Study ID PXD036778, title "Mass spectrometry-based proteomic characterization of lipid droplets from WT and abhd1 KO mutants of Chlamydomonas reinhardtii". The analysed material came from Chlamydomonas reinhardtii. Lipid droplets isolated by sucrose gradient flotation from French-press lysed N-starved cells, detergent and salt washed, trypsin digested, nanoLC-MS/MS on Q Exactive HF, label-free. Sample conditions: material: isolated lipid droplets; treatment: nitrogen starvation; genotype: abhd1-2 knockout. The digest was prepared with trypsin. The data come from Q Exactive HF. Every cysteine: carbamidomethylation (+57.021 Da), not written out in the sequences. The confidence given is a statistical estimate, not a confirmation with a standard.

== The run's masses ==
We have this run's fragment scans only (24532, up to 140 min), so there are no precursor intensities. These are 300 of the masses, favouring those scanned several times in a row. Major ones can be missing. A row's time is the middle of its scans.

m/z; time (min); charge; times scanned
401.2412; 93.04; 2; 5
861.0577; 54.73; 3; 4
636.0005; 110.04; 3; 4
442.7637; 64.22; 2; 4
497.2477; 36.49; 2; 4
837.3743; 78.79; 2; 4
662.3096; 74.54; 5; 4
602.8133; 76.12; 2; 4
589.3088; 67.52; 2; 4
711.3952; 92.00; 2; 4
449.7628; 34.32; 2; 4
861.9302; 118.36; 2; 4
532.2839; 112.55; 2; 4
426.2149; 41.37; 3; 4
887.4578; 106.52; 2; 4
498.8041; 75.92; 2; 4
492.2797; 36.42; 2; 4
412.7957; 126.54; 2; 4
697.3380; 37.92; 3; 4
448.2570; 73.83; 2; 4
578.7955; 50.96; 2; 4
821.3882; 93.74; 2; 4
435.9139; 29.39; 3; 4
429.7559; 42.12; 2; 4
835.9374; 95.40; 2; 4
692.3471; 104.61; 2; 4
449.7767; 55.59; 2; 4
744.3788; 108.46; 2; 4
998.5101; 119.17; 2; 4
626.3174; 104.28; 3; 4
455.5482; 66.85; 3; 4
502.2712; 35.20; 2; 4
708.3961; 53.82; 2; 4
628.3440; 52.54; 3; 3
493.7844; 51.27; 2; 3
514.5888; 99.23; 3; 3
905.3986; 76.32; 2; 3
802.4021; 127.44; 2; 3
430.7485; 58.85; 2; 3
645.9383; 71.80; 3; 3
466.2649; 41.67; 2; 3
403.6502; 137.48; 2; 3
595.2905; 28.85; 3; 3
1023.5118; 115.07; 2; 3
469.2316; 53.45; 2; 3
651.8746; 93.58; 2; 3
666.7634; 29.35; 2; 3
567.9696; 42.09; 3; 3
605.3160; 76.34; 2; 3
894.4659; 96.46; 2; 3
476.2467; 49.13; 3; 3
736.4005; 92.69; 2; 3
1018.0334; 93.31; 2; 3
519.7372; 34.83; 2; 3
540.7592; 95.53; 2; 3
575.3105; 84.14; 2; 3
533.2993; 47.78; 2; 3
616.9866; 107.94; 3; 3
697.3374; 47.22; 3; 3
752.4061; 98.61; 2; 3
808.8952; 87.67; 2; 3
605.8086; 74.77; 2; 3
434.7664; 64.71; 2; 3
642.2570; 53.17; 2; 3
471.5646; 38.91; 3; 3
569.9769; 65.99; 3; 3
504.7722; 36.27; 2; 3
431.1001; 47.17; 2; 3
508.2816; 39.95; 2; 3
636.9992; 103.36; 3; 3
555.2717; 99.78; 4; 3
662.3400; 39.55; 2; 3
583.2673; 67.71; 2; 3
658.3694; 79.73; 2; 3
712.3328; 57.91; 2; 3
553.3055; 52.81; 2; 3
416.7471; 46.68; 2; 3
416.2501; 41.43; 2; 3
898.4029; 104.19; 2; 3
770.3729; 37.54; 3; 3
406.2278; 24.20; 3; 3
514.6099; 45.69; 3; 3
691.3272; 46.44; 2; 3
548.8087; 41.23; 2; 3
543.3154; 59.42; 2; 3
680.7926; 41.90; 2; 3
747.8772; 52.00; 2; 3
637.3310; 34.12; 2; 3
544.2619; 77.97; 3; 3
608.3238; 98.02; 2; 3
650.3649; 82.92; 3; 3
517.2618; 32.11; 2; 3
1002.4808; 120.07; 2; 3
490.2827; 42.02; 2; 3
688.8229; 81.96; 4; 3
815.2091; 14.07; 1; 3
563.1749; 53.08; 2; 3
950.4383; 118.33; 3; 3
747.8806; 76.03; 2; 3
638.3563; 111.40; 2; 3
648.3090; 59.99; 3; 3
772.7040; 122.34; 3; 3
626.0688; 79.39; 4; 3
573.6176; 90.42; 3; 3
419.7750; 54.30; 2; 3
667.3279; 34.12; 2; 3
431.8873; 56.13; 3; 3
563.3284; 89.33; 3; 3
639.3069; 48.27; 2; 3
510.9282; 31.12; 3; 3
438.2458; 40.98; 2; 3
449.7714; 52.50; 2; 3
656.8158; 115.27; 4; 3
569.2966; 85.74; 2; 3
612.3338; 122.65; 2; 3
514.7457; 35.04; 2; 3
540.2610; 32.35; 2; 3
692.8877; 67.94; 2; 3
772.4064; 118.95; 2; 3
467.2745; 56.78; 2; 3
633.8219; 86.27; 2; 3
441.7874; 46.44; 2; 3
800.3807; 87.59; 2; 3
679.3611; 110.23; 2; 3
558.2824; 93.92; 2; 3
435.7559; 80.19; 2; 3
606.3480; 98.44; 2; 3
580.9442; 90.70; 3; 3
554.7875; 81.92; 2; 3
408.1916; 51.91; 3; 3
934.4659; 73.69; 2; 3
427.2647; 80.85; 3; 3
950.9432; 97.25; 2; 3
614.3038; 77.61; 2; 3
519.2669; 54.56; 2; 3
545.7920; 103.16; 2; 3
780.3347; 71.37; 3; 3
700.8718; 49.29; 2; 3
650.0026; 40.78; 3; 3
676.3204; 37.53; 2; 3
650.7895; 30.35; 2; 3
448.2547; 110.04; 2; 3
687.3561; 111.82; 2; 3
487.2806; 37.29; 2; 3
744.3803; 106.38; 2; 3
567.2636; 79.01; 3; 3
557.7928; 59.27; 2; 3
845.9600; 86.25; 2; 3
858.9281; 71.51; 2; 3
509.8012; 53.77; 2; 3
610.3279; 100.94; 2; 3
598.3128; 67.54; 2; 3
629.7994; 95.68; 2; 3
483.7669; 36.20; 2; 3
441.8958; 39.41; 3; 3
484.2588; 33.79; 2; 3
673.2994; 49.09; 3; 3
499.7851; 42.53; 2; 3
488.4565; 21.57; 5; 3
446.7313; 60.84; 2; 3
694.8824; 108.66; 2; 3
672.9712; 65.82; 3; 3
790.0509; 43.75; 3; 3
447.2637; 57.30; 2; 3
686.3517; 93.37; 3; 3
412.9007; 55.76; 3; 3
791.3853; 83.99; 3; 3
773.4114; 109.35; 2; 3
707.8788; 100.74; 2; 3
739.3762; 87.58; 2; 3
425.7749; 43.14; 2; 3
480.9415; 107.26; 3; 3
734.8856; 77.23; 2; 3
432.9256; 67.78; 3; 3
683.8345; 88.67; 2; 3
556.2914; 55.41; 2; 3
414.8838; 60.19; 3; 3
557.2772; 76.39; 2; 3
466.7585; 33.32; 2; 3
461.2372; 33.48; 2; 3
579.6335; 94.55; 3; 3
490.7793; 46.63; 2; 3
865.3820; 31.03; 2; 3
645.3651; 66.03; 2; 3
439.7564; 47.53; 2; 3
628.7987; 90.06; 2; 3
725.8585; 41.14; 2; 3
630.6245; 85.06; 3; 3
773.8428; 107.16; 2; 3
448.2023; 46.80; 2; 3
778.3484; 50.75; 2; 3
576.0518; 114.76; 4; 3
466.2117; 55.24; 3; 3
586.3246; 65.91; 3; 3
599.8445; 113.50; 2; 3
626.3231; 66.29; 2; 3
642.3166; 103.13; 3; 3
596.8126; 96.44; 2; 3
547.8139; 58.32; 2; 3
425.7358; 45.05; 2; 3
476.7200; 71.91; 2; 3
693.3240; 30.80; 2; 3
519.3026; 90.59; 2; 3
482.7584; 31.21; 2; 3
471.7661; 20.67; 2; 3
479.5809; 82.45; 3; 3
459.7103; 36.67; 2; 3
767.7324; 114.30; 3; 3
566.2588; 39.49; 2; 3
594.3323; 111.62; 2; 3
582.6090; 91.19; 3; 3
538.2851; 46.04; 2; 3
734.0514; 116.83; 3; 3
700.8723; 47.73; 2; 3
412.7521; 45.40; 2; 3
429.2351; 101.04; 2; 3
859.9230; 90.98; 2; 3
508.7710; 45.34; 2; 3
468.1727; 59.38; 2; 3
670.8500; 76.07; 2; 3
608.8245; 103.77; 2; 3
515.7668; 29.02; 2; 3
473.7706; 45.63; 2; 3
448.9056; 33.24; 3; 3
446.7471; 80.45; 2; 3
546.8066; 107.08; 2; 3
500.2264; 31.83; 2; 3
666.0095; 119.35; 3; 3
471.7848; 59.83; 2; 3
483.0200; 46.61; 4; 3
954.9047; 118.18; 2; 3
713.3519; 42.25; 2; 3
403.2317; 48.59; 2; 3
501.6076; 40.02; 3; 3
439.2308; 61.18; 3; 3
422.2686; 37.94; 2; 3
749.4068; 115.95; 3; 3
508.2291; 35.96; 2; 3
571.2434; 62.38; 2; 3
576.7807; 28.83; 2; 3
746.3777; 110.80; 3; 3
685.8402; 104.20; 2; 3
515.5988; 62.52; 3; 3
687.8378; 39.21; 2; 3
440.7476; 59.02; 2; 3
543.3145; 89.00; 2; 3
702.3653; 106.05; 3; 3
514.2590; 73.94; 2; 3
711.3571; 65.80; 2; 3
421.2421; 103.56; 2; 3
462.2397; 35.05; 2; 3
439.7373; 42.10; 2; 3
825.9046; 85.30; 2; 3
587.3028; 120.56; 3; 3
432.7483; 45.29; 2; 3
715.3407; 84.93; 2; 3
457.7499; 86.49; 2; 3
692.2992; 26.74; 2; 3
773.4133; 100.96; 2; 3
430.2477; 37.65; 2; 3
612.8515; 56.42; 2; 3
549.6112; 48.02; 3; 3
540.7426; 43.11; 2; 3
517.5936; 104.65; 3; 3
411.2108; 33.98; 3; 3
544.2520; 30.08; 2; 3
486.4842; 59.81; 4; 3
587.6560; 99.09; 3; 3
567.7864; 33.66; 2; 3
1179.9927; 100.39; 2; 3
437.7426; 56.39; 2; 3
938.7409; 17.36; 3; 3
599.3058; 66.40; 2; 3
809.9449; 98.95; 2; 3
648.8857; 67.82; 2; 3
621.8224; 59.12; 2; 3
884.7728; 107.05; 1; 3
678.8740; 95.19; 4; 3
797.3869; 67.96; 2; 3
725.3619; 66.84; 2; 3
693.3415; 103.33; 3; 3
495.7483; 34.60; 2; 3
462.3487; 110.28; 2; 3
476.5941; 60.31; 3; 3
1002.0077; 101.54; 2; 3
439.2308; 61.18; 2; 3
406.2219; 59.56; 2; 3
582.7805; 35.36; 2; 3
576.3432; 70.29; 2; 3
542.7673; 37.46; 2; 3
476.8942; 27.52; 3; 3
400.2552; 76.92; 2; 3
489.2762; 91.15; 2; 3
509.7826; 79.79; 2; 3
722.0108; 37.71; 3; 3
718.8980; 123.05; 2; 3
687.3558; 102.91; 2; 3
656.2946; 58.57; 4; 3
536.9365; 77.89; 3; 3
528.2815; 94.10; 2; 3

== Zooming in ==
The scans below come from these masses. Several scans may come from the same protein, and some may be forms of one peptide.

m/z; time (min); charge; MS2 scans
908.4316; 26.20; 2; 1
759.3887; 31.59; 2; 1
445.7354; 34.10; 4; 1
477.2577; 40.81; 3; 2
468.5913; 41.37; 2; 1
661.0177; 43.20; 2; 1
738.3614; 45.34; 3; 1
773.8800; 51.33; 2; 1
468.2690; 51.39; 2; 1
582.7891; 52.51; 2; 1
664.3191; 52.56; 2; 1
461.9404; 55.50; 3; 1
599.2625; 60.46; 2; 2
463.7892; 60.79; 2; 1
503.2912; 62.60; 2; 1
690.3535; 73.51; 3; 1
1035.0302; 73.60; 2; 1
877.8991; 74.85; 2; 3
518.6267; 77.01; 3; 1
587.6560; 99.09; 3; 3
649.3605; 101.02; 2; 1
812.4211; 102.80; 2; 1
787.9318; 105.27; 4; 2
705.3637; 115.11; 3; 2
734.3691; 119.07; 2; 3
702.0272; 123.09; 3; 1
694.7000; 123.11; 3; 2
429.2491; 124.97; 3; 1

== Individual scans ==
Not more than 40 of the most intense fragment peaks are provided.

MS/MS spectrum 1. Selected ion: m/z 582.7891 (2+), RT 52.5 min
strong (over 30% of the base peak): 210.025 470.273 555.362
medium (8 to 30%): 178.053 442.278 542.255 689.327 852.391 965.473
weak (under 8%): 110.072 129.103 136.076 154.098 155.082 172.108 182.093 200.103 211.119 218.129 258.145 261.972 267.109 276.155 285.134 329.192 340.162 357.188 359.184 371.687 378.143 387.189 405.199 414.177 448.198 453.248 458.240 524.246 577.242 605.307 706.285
What each peak is: [(276.16, "y2 +EK"), (405.20, "y3 +E"), (542.26, "y4 +H"), (689.33, "y5 +F"), (852.39, "y6 +Y"), (965.47, "y7 +I"), (200.10, "b2 +QA"), (129.10, "y1-H2O"), (258.15, "y2-H2O"), (387.19, "y3-H2O"), (524.25, "y4-H2O"), (182.09, "b2-H2O"), (458.24, "b4-H2O"), (605.31, "b5-H2O"), (371.69, "b6-H2O^2"), (172.11, "a2"), (414.18, "FHE internal"), (448.20, "YFH internal"), (577.24, "YFHE internal"), (110.07, "Imm-H"), (136.08, "Imm-Y")]
ID: QAIYFHEEK 0.99
Source protein: Phospholipid/glycerol acyltransferase domain-containing protein (CHLRE_05g248150v5, A0A2K3DS05)

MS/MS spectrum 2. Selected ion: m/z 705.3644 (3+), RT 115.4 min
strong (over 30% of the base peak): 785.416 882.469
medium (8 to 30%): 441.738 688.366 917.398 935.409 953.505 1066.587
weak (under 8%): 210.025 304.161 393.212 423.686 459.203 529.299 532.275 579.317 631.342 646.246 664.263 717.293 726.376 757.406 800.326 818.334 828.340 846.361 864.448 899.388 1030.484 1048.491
What each peak is: [(304.16, "y2 +ER"), (532.28, "y4 +VE"), (631.34, "y5 +V"), (688.37, "y6 +G"), (785.42, "y7 +P"), (393.21, "y7^2"), (882.47, "y8 +P"), (441.74, "y8^2"), (953.51, "y9 +A"), (1066.59, "y10 +L"), (864.45, "y16^2"), (935.41, "b9"), (1048.49, "b10 +I"), (846.36, "b8-H2O"), (917.40, "b9-H2O"), (1030.48, "b10-H2O"), (579.32, "PPGVVE internal")]
ID: VTADW[+31.9898]TGTAILAPPGVVEER 0.75 or other 0.25
Source protein: Phospholipid/glycerol acyltransferase domain-containing protein (CHLRE_05g248150v5, A0A2K3DS05), if the peptide is right

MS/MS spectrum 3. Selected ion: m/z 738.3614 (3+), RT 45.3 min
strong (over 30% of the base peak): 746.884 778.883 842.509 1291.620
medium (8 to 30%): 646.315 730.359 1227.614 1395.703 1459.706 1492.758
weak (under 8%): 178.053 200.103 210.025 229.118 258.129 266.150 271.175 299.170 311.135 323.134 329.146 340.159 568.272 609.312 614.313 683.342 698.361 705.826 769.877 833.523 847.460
What each peak is: [(1291.62, "y12"), (646.32, "y12^2"), (1459.71, "y14 +PA"), (730.36, "y14^2"), (778.88, "y15^2 +P"), (200.10, "b3 +GAA"), (299.17, "b4 +V"), (1227.61, "y12-CH4SO"), (614.31, "y12-CH4SO^2"), (1395.70, "y14-CH4SO"), (698.36, "y14-CH4SO^2"), (1492.76, "y15-CH4SO"), (746.88, "y15-CH4SO^2"), (769.88, "y15-H2O^2"), (568.27, "b7-H2O"), (271.18, "a4"), (229.12, "VE internal"), (266.15, "APP internal")]
ID: GAAVEASAPPAPAEM[+15.9949]LSGGKEEK 0.90
Source protein: BAP29/BAP31 transmembrane domain-containing protein (CHLRE_01g018600v5, A0A2K3E5Z9)

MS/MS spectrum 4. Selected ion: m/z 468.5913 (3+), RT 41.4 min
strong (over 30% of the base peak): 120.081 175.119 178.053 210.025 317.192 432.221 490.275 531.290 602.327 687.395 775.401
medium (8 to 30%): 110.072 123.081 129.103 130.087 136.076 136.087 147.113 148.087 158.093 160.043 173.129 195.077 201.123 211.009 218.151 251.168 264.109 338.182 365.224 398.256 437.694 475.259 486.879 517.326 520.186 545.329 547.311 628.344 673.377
What each peak is: [(175.12, "y1 +R"), (317.19, "y3 +AA"), (432.22, "y4 +D"), (531.29, "y5 +V"), (602.33, "y6 +A"), (398.26, "b3 +LRQ"), (673.38, "b5 +FQ"), (158.09, "y1-NH3"), (120.08, "Imm-F")]
ID: LRQFQQAVDAAR with an M+1 precursor 0.99
Source protein: Clathrin heavy chain (CHLRE_02g101400v5, A0A2K3E2B8)

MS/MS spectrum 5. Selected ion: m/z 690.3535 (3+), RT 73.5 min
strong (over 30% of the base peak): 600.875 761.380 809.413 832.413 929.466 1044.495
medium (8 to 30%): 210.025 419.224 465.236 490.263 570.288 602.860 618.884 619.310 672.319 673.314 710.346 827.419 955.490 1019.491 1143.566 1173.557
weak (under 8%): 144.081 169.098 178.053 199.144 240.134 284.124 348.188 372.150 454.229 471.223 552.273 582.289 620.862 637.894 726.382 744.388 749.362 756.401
What each peak is: [(348.19, "y4"), (419.22, "y5 +A"), (490.26, "y6 +A"), (619.31, "y7 +E"), (761.38, "y9 +AA"), (832.41, "y10 +A"), (929.47, "y11 +P"), (465.24, "y11^2"), (1044.50, "y12 +D"), (1143.57, "y13 +V"), (199.14, "b2 +VV"), (570.29, "b6"), (726.38, "b8 +VG"), (827.42, "b9 +T"), (673.31, "y8-NH3"), (552.27, "b6-H2O"), (809.41, "b9-H2O"), (169.10, "PA internal"), (240.13, "PAA internal"), (284.12, "DPA internal"), (372.15, "AGQD internal")]
ID: VVAGQDVGTVVDPAAAEAAGGSK 0.99
Source protein: glutamate-5-semialdehyde dehydrogenase (CHLRE_03g146527v5, A0A2K3DVH9)

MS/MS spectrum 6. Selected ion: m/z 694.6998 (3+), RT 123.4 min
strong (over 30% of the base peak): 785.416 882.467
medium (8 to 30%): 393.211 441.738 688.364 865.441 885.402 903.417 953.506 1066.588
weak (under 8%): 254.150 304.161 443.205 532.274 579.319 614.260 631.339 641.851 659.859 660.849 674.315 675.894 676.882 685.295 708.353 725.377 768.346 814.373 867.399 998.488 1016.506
What each peak is: [(304.16, "y2 +ER"), (532.27, "y4 +VE"), (631.34, "y5 +V"), (688.36, "y6 +G"), (785.42, "y7 +P"), (393.21, "y7^2"), (882.47, "y8 +P"), (441.74, "y8^2"), (953.51, "y9 +A"), (1066.59, "y10 +L"), (674.32, "b6"), (903.42, "b9 +GTA"), (1016.51, "b10 +I"), (865.44, "y8-NH3"), (254.15, "b3-H2O"), (814.37, "b8-H2O"), (885.40, "b9-H2O"), (998.49, "b10-H2O")]
ID: VTADWTGTAILAPPGVVEER 0.99
Source protein: Phospholipid/glycerol acyltransferase domain-containing protein (CHLRE_05g248150v5, A0A2K3DS05)

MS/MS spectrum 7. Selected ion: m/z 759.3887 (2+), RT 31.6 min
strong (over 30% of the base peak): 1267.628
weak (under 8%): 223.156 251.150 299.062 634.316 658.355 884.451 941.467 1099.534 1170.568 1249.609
What each peak is: [(658.36, "y6"), (884.45, "y8 +PE"), (941.47, "y9 +G"), (1099.53, "y11 +GT"), (1170.57, "y12 +A"), (1267.63, "y13 +P"), (634.32, "y13^2"), (251.15, "b2 +HL"), (1249.61, "y13-H2O"), (223.16, "a2")]
ID: HLPAGTGPESAPVER 0.90
Source protein: Squalene monooxygenase (CHLRE_17g734644v5, A0A2K3CR99)

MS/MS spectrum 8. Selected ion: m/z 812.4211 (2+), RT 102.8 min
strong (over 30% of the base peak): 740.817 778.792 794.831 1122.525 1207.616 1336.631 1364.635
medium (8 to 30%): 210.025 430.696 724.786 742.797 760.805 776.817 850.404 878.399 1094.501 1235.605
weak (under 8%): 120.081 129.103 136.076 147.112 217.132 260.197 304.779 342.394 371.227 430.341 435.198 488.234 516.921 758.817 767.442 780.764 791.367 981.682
What each peak is: [(147.11, "y1 +K"), (260.20, "y2 +L"), (435.20, "b3 +RYD"), (791.37, "b6 +LEN"), (878.40, "b7 +S"), (488.23, "b8^2 +P"), (1122.53, "b9 +F"), (1235.61, "b10 +I"), (1364.64, "b11 +E"), (129.10, "y1-H2O"), (371.23, "y3-H2O"), (430.70, "b7-H2O^2"), (850.40, "a7"), (1207.62, "a10"), (120.08, "Imm-F"), (136.08, "Imm-Y")]
ID: RYDLENSPFIELK 0.99
Source protein: Phospholipid/glycerol acyltransferase domain-containing protein (CHLRE_05g248150v5, A0A2K3DS05)

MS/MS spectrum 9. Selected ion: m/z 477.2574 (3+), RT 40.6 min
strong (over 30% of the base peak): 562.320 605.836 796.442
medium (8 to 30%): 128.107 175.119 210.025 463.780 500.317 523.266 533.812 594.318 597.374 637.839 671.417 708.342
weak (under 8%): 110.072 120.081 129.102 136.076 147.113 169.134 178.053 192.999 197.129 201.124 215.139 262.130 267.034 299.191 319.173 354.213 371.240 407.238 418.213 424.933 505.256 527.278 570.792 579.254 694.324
What each peak is: [(175.12, "y1 +R"), (594.32, "y11^2"), (637.84, "y12^2 +S"), (523.27, "b10^2"), (570.79, "b11-H2O^2"), (128.11, "a1"), (215.14, "a2")]
ID: [+42.0106]-LSCSALSRAGLPR 0.90
Source protein: Uncharacterized protein (CHLRE_01g020750v5, A8HPV0)

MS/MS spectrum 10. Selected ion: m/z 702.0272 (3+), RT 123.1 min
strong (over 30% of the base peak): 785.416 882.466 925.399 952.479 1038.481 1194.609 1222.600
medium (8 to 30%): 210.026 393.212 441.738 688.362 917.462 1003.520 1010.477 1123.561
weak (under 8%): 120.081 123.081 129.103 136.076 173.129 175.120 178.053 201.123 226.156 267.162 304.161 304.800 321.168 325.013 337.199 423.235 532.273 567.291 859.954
What each peak is: [(175.12, "y1 +R"), (304.16, "y2 +E"), (532.27, "y4 +VE"), (688.36, "y6 +GV"), (785.42, "y7 +P"), (393.21, "y7^2"), (882.47, "y8 +P"), (441.74, "y8^2"), (952.48, "y18^2"), (201.12, "b2 +VT"), (925.40, "b9"), (1038.48, "b10 +I"), (1222.60, "b12 +LA"), (173.13, "a2"), (1194.61, "a12")]
ID: VTADWTGTAILAPPGVVEER and a sodium ion in place of a proton (+21.982 Da), position not fixed by the fragments 0.40 or other 0.60
Source protein: Phospholipid/glycerol acyltransferase domain-containing protein (CHLRE_05g248150v5, A0A2K3DS05), if the peptide is right

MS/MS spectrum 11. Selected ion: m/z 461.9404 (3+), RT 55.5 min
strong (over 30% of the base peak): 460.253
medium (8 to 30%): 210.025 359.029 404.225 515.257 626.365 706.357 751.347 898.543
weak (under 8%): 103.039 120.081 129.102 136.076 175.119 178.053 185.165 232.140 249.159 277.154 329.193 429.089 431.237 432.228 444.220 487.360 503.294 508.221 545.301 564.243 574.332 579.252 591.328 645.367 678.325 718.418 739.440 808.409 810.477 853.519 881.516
What each peak is: [(175.12, "y1 +R"), (404.23, "y4 +GAT"), (503.29, "y5 +V"), (574.33, "y6 +A"), (645.37, "y7 +A"), (249.16, "b4^2"), (626.37, "b5 +E"), (739.44, "b6 +L"), (810.48, "b7 +A"), (881.52, "b8 +A"), (329.19, "y3-H2O"), (120.08, "b2-NH3^2"), (853.52, "a8")]
ID: VRQLELAAVGATR 0.99
Source protein: BAP29/BAP31 transmembrane domain-containing protein (CHLRE_01g018600v5, A0A2K3E5Z9)

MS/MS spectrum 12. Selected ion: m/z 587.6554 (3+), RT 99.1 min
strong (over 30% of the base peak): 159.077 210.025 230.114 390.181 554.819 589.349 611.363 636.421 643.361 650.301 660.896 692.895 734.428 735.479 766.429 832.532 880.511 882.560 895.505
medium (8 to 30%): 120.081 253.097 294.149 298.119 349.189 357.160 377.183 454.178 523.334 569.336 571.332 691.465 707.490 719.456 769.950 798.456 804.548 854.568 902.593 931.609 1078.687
What each peak is: [(294.15, "y2 +M[+15.9949]K"), (454.18, "y3 +C"), (650.30, "y5 +PV"), (643.36, "y11^2"), (692.90, "y12^2 +V"), (766.43, "y13^2 +F"), (159.08, "b2 +TG"), (230.11, "b3 +A"), (377.18, "b4 +F"), (390.18, "y3-CH4SO"), (798.46, "y7-CH4SO"), (895.51, "y8-CH4SO"), (611.36, "y11-CH4SO^2"), (660.90, "y12-CH4SO^2"), (734.43, "y13-CH4SO^2"), (349.19, "a4"), (357.16, "PVC internal"), (120.08, "Imm-F")]
ID: TGAFVLGRPVLPVCM[+15.9949]K 0.90
Source protein: Phospholipid/glycerol acyltransferase domain-containing protein (CHLRE_05g248150v5, A0A2K3DS05)

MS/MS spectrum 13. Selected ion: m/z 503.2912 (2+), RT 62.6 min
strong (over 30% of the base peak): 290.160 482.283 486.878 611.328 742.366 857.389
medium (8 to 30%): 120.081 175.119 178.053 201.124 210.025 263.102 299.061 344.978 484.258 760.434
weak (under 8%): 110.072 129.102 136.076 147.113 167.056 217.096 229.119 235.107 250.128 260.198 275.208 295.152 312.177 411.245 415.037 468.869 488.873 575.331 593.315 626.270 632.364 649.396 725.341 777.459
What each peak is: none made
ID: unknown

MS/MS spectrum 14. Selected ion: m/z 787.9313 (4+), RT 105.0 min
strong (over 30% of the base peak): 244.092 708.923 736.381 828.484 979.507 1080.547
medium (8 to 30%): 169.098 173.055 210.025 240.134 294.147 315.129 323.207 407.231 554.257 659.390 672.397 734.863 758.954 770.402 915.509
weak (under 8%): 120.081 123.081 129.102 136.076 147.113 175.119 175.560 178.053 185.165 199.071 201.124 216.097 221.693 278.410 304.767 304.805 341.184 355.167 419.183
What each peak is: [(147.11, "y1 +K"), (294.15, "y2 +M[+15.9949]"), (407.23, "y3 +L"), (736.38, "y6 +TEV"), (979.51, "y9 +GSV"), (1080.55, "y10 +T"), (173.06, "b2 +DG"), (244.09, "b3 +A"), (315.13, "b4 +A"), (554.26, "b7 +PAA"), (129.10, "y1-H2O"), (915.51, "y9-CH4SO"), (216.10, "a3"), (169.10, "AP internal"), (201.12, "VT internal"), (240.13, "AAP internal"), (323.21, "PPK internal"), (136.08, "Imm-Y")]
ID: DGAAPAAPPKPPKKNPVAYVVTGSVTEVLM[+15.9949]K 0.90
Source protein: Phospholipid/glycerol acyltransferase domain-containing protein (CHLRE_05g248150v5, A0A2K3DS05)

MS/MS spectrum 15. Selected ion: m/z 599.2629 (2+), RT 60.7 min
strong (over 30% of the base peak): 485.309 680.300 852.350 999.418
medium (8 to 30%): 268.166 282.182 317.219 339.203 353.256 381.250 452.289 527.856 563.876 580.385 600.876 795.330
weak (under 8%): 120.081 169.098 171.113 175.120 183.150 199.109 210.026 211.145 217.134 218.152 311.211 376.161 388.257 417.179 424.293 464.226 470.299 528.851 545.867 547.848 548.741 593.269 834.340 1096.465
What each peak is: [(175.12, "y1 +R"), (464.23, "y3 +AW[+31.9898]"), (593.27, "y4 +E"), (680.30, "y5 +S"), (795.33, "y6 +D"), (852.35, "y7 +G"), (999.42, "y8 +F"), (1096.47, "y9 +P"), (548.74, "y9^2"), (199.11, "b2 +TP"), (376.16, "y2-NH3"), (834.34, "y7-H2O"), (171.11, "a2"), (417.18, "PFGD internal"), (120.08, "Imm-F")]
ID: TPFGDSEAW[+31.9898]R 0.90
Source protein: Phospholipid/glycerol acyltransferase domain-containing protein (CHLRE_05g248150v5, A0A2K3DS05)

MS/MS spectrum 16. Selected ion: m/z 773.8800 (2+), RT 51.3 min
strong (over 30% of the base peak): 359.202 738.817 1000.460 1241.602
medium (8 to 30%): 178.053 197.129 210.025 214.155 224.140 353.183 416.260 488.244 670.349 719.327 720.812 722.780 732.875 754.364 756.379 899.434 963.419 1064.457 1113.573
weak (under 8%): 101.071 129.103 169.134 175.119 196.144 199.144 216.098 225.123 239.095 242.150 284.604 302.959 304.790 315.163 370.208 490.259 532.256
What each peak is: [(175.12, "y1 +R"), (359.20, "y3 +PS"), (488.24, "y4 +E"), (963.42, "y8"), (1064.46, "y9 +T"), (242.15, "b2 +QL"), (370.21, "b3 +Q"), (670.35, "y6-CH4SO"), (224.14, "b2-H2O"), (225.12, "b2-NH3"), (353.18, "b3-NH3"), (101.07, "a1"), (214.16, "a2")]
ID: QLQLTNDM[+15.9949]VEPSR 0.99
Source protein: 3-ketoacyl-CoA synthase (CHLRE_17g722150v5, A0A2K3CQF4)

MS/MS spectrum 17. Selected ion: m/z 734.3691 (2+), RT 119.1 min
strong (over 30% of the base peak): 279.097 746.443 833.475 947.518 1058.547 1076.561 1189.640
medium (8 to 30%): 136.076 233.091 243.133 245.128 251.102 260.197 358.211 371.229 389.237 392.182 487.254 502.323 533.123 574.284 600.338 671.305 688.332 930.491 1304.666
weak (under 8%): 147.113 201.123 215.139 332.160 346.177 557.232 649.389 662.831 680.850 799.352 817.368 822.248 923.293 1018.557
Relative to scan 8, the neutral mass is about 156.10 Da lighter. Recurring here: that scan's y1 and y2. Shifted by that mass: that scan's b3 to 279.10 (b2 here).
What each peak is: [(147.11, "y1 +K"), (260.20, "y2 +L"), (389.24, "y3 +E"), (502.32, "y4 +I"), (649.39, "y5 +F"), (746.44, "y6 +P"), (833.48, "y7 +S"), (947.52, "y8 +N"), (1076.56, "y9 +E"), (1189.64, "y10 +L"), (1304.67, "y11 +D"), (279.10, "b2 +YD"), (392.18, "b3 +L"), (371.23, "y3-H2O"), (930.49, "y8-NH3"), (1058.55, "y9-H2O"), (251.10, "a2"), (215.14, "LE-CO internal"), (243.13, "LE internal"), (245.13, "PF internal"), (332.16, "SPF internal"), (358.21, "PFI internal"), (487.25, "PFIE internal"), (600.34, "PFIEL internal"), (136.08, "Imm-Y")]
ID: YDLENSPFIELK 0.99
Source protein: Phospholipid/glycerol acyltransferase domain-containing protein (CHLRE_05g248150v5, A0A2K3DS05)

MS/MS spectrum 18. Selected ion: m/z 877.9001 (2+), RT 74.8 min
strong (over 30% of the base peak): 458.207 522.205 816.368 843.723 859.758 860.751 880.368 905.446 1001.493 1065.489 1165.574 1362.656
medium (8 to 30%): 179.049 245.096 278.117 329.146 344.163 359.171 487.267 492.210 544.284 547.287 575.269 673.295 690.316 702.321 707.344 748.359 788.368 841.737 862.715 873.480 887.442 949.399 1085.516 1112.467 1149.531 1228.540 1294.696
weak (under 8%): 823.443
What each peak is: [(179.05, "y1 +C"), (278.12, "y2 +V"), (522.21, "y4 +PM[+15.9949]"), (880.37, "y8"), (1065.49, "y10 +GK"), (1228.54, "y11 +Y"), (329.15, "b3 +VND"), (690.32, "b6 +PTY"), (458.21, "y4-CH4SO"), (816.37, "y8-CH4SO"), (1001.49, "y10-CH4SO"), (1362.66, "y13-CH4SO"), (344.16, "PM[+15.9949]V internal"), (359.17, "PGGF internal"), (547.29, "PTYGK internal")]
ID: VNDPTYGKPGGFPM[+15.9949]VC 0.85 or other 0.15
Source protein: Phospholipid/glycerol acyltransferase domain-containing protein (CHLRE_05g248150v5, A0A2K3DS05)

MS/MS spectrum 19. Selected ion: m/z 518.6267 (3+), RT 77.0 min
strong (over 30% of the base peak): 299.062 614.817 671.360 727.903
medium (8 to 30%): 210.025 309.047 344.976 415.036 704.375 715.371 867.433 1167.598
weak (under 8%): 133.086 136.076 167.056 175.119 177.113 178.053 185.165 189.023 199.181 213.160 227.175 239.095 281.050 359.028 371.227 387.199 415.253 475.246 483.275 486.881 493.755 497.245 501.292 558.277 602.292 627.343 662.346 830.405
What each peak is: [(175.12, "y1 +R"), (387.20, "y3 +PD"), (602.29, "y5 +SQ"), (715.37, "y6 +L"), (830.41, "y7 +D"), (493.76, "y8^2 +R"), (558.28, "y9^2 +E"), (614.82, "y10^2 +L"), (671.36, "y11^2 +L"), (727.90, "y12^2 +L"), (213.16, "b2 +VL"), (497.25, "y4-H2O"), (185.17, "a2"), (199.18, "LL-CO internal"), (227.18, "LL internal")]
ID: VLLLERDLSQPDR 0.99
Source protein: Squalene monooxygenase (CHLRE_17g734644v5, A0A2K3CR99)

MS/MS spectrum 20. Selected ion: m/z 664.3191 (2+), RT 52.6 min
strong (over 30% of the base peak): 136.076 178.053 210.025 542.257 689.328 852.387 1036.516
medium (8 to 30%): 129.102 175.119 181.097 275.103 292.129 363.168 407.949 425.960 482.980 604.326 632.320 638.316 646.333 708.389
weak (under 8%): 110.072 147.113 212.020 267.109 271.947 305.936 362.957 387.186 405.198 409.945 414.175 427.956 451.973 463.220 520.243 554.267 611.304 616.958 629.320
Relative to scan 1, this peptide measures about 163.06 Da heavier. Recurring here: scan 1's y3, y4, y5 and y6. Moved by the same mass: that scan's b2 to 363.17 (b3 here).
What each peak is: [(147.11, "y1 +K"), (405.20, "y3 +EE"), (542.26, "y4 +H"), (689.33, "y5 +F"), (852.39, "y6 +Y"), (1036.52, "y8 +AI"), (292.13, "b2 +YQ"), (363.17, "b3 +A"), (129.10, "y1-H2O"), (387.19, "y3-H2O"), (275.10, "b2-NH3"), (267.11, "HE internal"), (414.18, "FHE internal"), (110.07, "Imm-H"), (136.08, "Imm-Y")]
ID: YQAIYFHEEK 0.99
Source protein: Phospholipid/glycerol acyltransferase domain-containing protein (CHLRE_05g248150v5, A0A2K3DS05)

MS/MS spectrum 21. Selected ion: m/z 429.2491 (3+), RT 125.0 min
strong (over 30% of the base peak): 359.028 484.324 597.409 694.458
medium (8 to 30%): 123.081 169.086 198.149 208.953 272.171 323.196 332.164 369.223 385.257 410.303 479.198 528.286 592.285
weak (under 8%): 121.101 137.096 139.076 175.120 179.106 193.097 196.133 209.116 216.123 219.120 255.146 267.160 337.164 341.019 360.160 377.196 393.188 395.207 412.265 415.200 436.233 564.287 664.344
What each peak is: [(175.12, "y1 +R"), (272.17, "y2 +P"), (385.26, "y3 +I"), (484.32, "y4 +V"), (597.41, "y5 +L"), (694.46, "y6 +P"), (332.16, "b3 +M[+15.9949]AI"), (479.20, "b4 +M[+15.9949]"), (592.29, "b5 +L"), (255.15, "y2-NH3"), (415.20, "b4-CH4SO"), (528.29, "b5-CH4SO"), (564.29, "a5")]
ID: M[+15.9949]AIM[+15.9949]LPLVIPR 0.99
Source protein: Phospholipid/glycerol acyltransferase domain-containing protein (CHLRE_05g248150v5, A0A2K3DS05)

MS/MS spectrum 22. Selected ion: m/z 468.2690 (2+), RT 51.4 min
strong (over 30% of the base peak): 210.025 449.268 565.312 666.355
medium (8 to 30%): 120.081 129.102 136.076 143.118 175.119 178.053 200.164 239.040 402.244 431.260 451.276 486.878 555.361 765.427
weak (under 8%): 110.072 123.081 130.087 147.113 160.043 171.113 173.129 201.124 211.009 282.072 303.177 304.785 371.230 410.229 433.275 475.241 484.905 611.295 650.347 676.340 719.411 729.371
What each peak is: [(175.12, "y1 +R"), (303.18, "y3 +GA"), (402.24, "y4 +V"), (565.31, "y5 +Y"), (666.36, "y6 +T"), (765.43, "y7 +V"), (171.11, "b2 +GL"), (371.23, "b4 +VT"), (143.12, "a2"), (173.13, "VT-CO internal"), (201.12, "VT internal"), (136.08, "Imm-Y")]
ID: GLVTYVGAR 0.99
Source protein: Peptidase S49 domain-containing protein (CHLRE_06g267700v5, A0A2K3DN59)

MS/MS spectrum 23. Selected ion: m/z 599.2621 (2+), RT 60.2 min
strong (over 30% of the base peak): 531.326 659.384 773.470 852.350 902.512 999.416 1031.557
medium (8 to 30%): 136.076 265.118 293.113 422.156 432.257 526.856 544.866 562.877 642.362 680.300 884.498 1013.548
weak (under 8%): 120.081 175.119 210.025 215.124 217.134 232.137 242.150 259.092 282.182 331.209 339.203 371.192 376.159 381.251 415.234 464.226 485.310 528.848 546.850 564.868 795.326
The same precursor as scan 15. Shared peaks include scan 15's y1, y3, y5, y6, y7 and y8.
What each peak is: [(175.12, "y1 +R"), (464.23, "y3 +AW[+31.9898]"), (680.30, "y5 +SE"), (795.33, "y6 +D"), (852.35, "y7 +G"), (999.42, "y8 +F"), (376.16, "y2-NH3"), (120.08, "Imm-F")]
ID: TPFGDSEAW[+31.9898]R 0.90
Source protein: Phospholipid/glycerol acyltransferase domain-containing protein (CHLRE_05g248150v5, A0A2K3DS05)

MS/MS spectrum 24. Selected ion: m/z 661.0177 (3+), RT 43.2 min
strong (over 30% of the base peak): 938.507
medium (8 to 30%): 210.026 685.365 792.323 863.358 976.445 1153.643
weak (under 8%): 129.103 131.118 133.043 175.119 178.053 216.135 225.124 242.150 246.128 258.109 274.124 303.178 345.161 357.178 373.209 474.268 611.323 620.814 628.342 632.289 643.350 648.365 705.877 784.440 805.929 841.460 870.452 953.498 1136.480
What each peak is: [(175.12, "y1 +R"), (303.18, "y2 +Q"), (628.34, "y5 +PVE"), (685.37, "y6 +G"), (784.44, "y7 +V"), (841.46, "y8 +G"), (938.51, "y9 +P"), (1153.64, "y11 +SK"), (648.37, "y13^2 +AA"), (705.88, "y14^2 +D"), (805.93, "y16^2 +TV"), (870.45, "y17^2 +E"), (242.15, "b2 +LQ"), (611.32, "y5-NH3"), (225.12, "b2-NH3"), (216.14, "SK internal"), (258.11, "QE internal"), (357.18, "VEQ internal")]
ID: LQETVDAASKPGVGPVEQR 0.99
Source protein: Peptidase S49 domain-containing protein (CHLRE_06g267700v5, A0A2K3DN59)
Apparently also in the isolation window: ALCLACGSDPEK [z=2] - b3 345.16, y3 373.21, y6 632.29, y7 792.32, y8 863.36, y9 976.45, y10 1136.48

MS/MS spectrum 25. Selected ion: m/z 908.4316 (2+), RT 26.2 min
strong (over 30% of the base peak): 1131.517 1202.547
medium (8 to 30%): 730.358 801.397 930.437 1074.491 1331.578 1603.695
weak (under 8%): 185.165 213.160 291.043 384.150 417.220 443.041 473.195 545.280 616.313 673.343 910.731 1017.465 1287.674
What each peak is: [(417.22, "y5"), (545.28, "y7 +GA"), (616.31, "y8 +A"), (673.34, "y9 +G"), (730.36, "y10 +G"), (801.40, "y11 +A"), (930.44, "y12 +E"), (1017.47, "y13 +S"), (1074.49, "y14 +G"), (1131.52, "y15 +G"), (1202.55, "y16 +A"), (1331.58, "y17 +E"), (1603.70, "y21"), (213.16, "b2 +VL"), (185.17, "a2")]
ID: VLAGGSEAGGSEAGGAGAGAGGR 0.99
Source protein: glutamate-5-semialdehyde dehydrogenase (CHLRE_03g146527v5, A0A2K3DVH9)

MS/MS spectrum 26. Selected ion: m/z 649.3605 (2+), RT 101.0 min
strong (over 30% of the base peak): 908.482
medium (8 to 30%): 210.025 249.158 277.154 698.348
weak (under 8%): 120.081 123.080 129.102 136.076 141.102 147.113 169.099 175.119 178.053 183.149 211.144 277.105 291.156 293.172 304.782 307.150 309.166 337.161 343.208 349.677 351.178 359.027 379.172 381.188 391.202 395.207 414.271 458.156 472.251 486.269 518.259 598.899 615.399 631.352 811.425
What each peak is: [(175.12, "y1 +R"), (343.21, "y3 +PA"), (472.25, "y4 +E"), (698.35, "y6 +PE"), (349.68, "y6^2"), (811.43, "y7 +L"), (908.48, "y8 +P"), (277.15, "b2 +IY"), (249.16, "a2"), (141.10, "PA-CO internal"), (169.10, "PA internal"), (183.15, "IP-CO internal"), (211.14, "IP internal"), (136.08, "Imm-Y")]
ID: IYIPLPEEPAR 0.99
Source protein: Uncharacterized protein (CHLRE_02g079300v5, A8IAJ1)

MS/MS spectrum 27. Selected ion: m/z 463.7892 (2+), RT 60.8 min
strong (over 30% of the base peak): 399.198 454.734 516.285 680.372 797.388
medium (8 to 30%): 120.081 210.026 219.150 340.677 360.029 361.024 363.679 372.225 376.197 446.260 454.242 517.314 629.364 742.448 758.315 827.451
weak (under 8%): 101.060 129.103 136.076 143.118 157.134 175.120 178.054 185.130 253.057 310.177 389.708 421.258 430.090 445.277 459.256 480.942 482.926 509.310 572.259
What each peak is: [(372.23, "y4"), (459.26, "y5 +S"), (516.29, "y6 +G"), (629.36, "y7 +L"), (742.45, "y8 +L"), (185.13, "b2 +LA"), (129.10, "y1-H2O"), (157.13, "a2")]
ID: LALLGSPAGK 0.99
Source protein: NADPH--hemoprotein reductase (CHLRE_01g039350v5, A0A2K3E7B7)

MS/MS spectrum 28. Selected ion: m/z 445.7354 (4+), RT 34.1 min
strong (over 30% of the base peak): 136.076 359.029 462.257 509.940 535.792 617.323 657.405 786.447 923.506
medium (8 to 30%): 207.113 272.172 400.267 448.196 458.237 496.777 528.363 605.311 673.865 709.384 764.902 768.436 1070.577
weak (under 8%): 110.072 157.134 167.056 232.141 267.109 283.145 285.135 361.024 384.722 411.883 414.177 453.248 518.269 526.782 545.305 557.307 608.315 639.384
What each peak is: [(272.17, "y2 +PR"), (400.27, "y3 +K"), (528.36, "y4 +K"), (657.41, "y5 +E"), (786.45, "y6 +E"), (923.51, "y7 +H"), (462.26, "y7^2"), (1070.58, "y8 +F"), (535.79, "y8^2"), (617.32, "y9^2 +Y"), (411.88, "y9^3"), (673.87, "y10^2 +I"), (709.38, "y11^2 +A"), (768.44, "y6-H2O"), (384.72, "y6-H2O^2"), (453.25, "y7-H2O^2"), (526.78, "y8-H2O^2"), (608.32, "y9-H2O^2"), (764.90, "y12-NH3^2"), (207.11, "a2"), (267.11, "HE internal"), (285.14, "FH internal"), (414.18, "FHE internal"), (448.20, "YFH internal"), (110.07, "Imm-H"), (136.08, "Imm-Y")]
ID: AYQAIYFHEEKKPR 0.99
Source protein: Phospholipid/glycerol acyltransferase domain-containing protein (CHLRE_05g248150v5, A0A2K3DS05)

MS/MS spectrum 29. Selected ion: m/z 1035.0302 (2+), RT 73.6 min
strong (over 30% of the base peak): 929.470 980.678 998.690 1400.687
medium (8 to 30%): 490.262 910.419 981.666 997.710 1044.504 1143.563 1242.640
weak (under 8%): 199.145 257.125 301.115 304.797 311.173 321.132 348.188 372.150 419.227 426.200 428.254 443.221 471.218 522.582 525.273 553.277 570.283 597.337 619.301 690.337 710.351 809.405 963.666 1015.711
Same neutral mass as scan 5, at another charge and at about the same time. The peaks in common include that scan's b6, y4, y5, y6, y7, y11, y12 and y13.
What each peak is: [(348.19, "y4"), (419.23, "y5 +A"), (490.26, "y6 +A"), (619.30, "y7 +E"), (690.34, "y8 +A"), (929.47, "y11 +PAA"), (1044.50, "y12 +D"), (1143.56, "y13 +V"), (1242.64, "y14 +V"), (1400.69, "y16 +GT"), (199.15, "b2 +VV"), (570.28, "b6"), (809.41, "b9-H2O"), (257.13, "AGQ internal"), (301.12, "GQD internal"), (311.17, "PAAA internal"), (372.15, "AGQD internal")]
ID: VVAGQDVGTVVDPAAAEAAGGSK 0.99
Source protein: glutamate-5-semialdehyde dehydrogenase (CHLRE_03g146527v5, A0A2K3DVH9)

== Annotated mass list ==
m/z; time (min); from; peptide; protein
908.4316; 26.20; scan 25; VLAGGSEAGGSEAGGAGAGAGGR; glutamate-5-semialdehyde dehydrogenase (A0A2K3DVH9)
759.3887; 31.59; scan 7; HLPAGTGPESAPVER; Squalene monooxygenase (A0A2K3CR99)
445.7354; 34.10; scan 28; AYQAIYFHEEKKPR; Phospholipid/glycerol acyltransferase domain-containing protein (A0A2K3DS05)
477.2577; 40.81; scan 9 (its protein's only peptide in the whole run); [+42.0106]-LSCSALSRAGLPR; Uncharacterized protein (A8HPV0) (rests on one peptide)
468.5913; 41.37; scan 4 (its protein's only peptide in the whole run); LRQFQQAVDAAR with an M+1 precursor; Clathrin heavy chain (A0A2K3E2B8) (rests on one peptide)
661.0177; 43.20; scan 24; LQETVDAASKPGVGPVEQR; Peptidase S49 domain-containing protein (A0A2K3DN59)
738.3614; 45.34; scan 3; GAAVEASAPPAPAEM[+15.9949]LSGGKEEK; BAP29/BAP31 transmembrane domain-containing protein (A0A2K3E5Z9)
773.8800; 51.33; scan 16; QLQLTNDM[+15.9949]VEPSR; 3-ketoacyl-CoA synthase (A0A2K3CQF4)
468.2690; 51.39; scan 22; GLVTYVGAR; Peptidase S49 domain-containing protein (A0A2K3DN59)
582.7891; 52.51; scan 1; QAIYFHEEK; Phospholipid/glycerol acyltransferase domain-containing protein (A0A2K3DS05)
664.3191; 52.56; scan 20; YQAIYFHEEK; Phospholipid/glycerol acyltransferase domain-containing protein (A0A2K3DS05)
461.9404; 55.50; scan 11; VRQLELAAVGATR; BAP29/BAP31 transmembrane domain-containing protein (A0A2K3E5Z9)
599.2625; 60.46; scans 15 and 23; TPFGDSEAW[+31.9898]R; Phospholipid/glycerol acyltransferase domain-containing protein (A0A2K3DS05)
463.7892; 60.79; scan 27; LALLGSPAGK; NADPH--hemoprotein reductase (A0A2K3E7B7)
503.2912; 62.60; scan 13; not assigned; -
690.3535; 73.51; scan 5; VVAGQDVGTVVDPAAAEAAGGSK; glutamate-5-semialdehyde dehydrogenase (A0A2K3DVH9)
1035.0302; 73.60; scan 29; VVAGQDVGTVVDPAAAEAAGGSK; glutamate-5-semialdehyde dehydrogenase (A0A2K3DVH9)
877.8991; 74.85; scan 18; VNDPTYGKPGGFPM[+15.9949]VC; Phospholipid/glycerol acyltransferase domain-containing protein (A0A2K3DS05)
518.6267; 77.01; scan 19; VLLLERDLSQPDR; Squalene monooxygenase (A0A2K3CR99)
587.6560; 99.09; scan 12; TGAFVLGRPVLPVCM[+15.9949]K; Phospholipid/glycerol acyltransferase domain-containing protein (A0A2K3DS05)
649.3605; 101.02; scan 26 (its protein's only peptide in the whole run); IYIPLPEEPAR; Uncharacterized protein (A8IAJ1) (rests on one peptide)
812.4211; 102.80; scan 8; RYDLENSPFIELK; Phospholipid/glycerol acyltransferase domain-containing protein (A0A2K3DS05)
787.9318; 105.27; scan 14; DGAAPAAPPKPPKKNPVAYVVTGSVTEVLM[+15.9949]K; Phospholipid/glycerol acyltransferase domain-containing protein (A0A2K3DS05)
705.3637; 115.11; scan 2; VTADW[+31.9898]TGTAILAPPGVVEER (uncertain); Phospholipid/glycerol acyltransferase domain-containing protein (A0A2K3DS05), if the peptide is right
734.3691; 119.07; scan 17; YDLENSPFIELK; Phospholipid/glycerol acyltransferase domain-containing protein (A0A2K3DS05)
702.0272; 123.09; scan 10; VTADWTGTAILAPPGVVEER + a sodium ion in place of a proton (+21.982 Da) (site open) (only a guess); Phospholipid/glycerol acyltransferase domain-containing protein (A0A2K3DS05), if the peptide is right
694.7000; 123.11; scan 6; VTADWTGTAILAPPGVVEER; Phospholipid/glycerol acyltransferase domain-containing protein (A0A2K3DS05)
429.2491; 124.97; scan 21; M[+15.9949]AIM[+15.9949]LPLVIPR; Phospholipid/glycerol acyltransferase domain-containing protein (A0A2K3DS05)

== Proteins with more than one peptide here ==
- Scans 1, 6, 8, 12, 14, 15, 17, 18, 20, 21, 23 and 28: 11 peptides of Phospholipid/glycerol acyltransferase domain-containing protein (CHLRE_05g248150v5, A0A2K3DS05). These scans cover residues 17-50, 161-205, 207-222, 240-255 and 339-358 of its 370 residues. Scans 2 and 10 may belong here too.
- Scans 3 and 11: 2 peptides of BAP29/BAP31 transmembrane domain-containing protein (CHLRE_01g018600v5, A0A2K3E5Z9). These scans cover residues 133-145 and 163-185 of its 188 residues.
- Scans 5, 25 and 29: 2 peptides of glutamate-5-semialdehyde dehydrogenase (CHLRE_03g146527v5, A0A2K3DVH9). These scans cover residues 183-205 and 629-651 of its 664 residues.
- Scans 7 and 19: 2 peptides of Squalene monooxygenase (CHLRE_17g734644v5, A0A2K3CR99). These scans cover residues 57-69 and 180-194 of its 523 residues.
- Scans 22 and 24: 2 peptides of Peptidase S49 domain-containing protein (CHLRE_06g267700v5, A0A2K3DN59). These scans cover residues 118-126 and 388-406 of its 752 residues.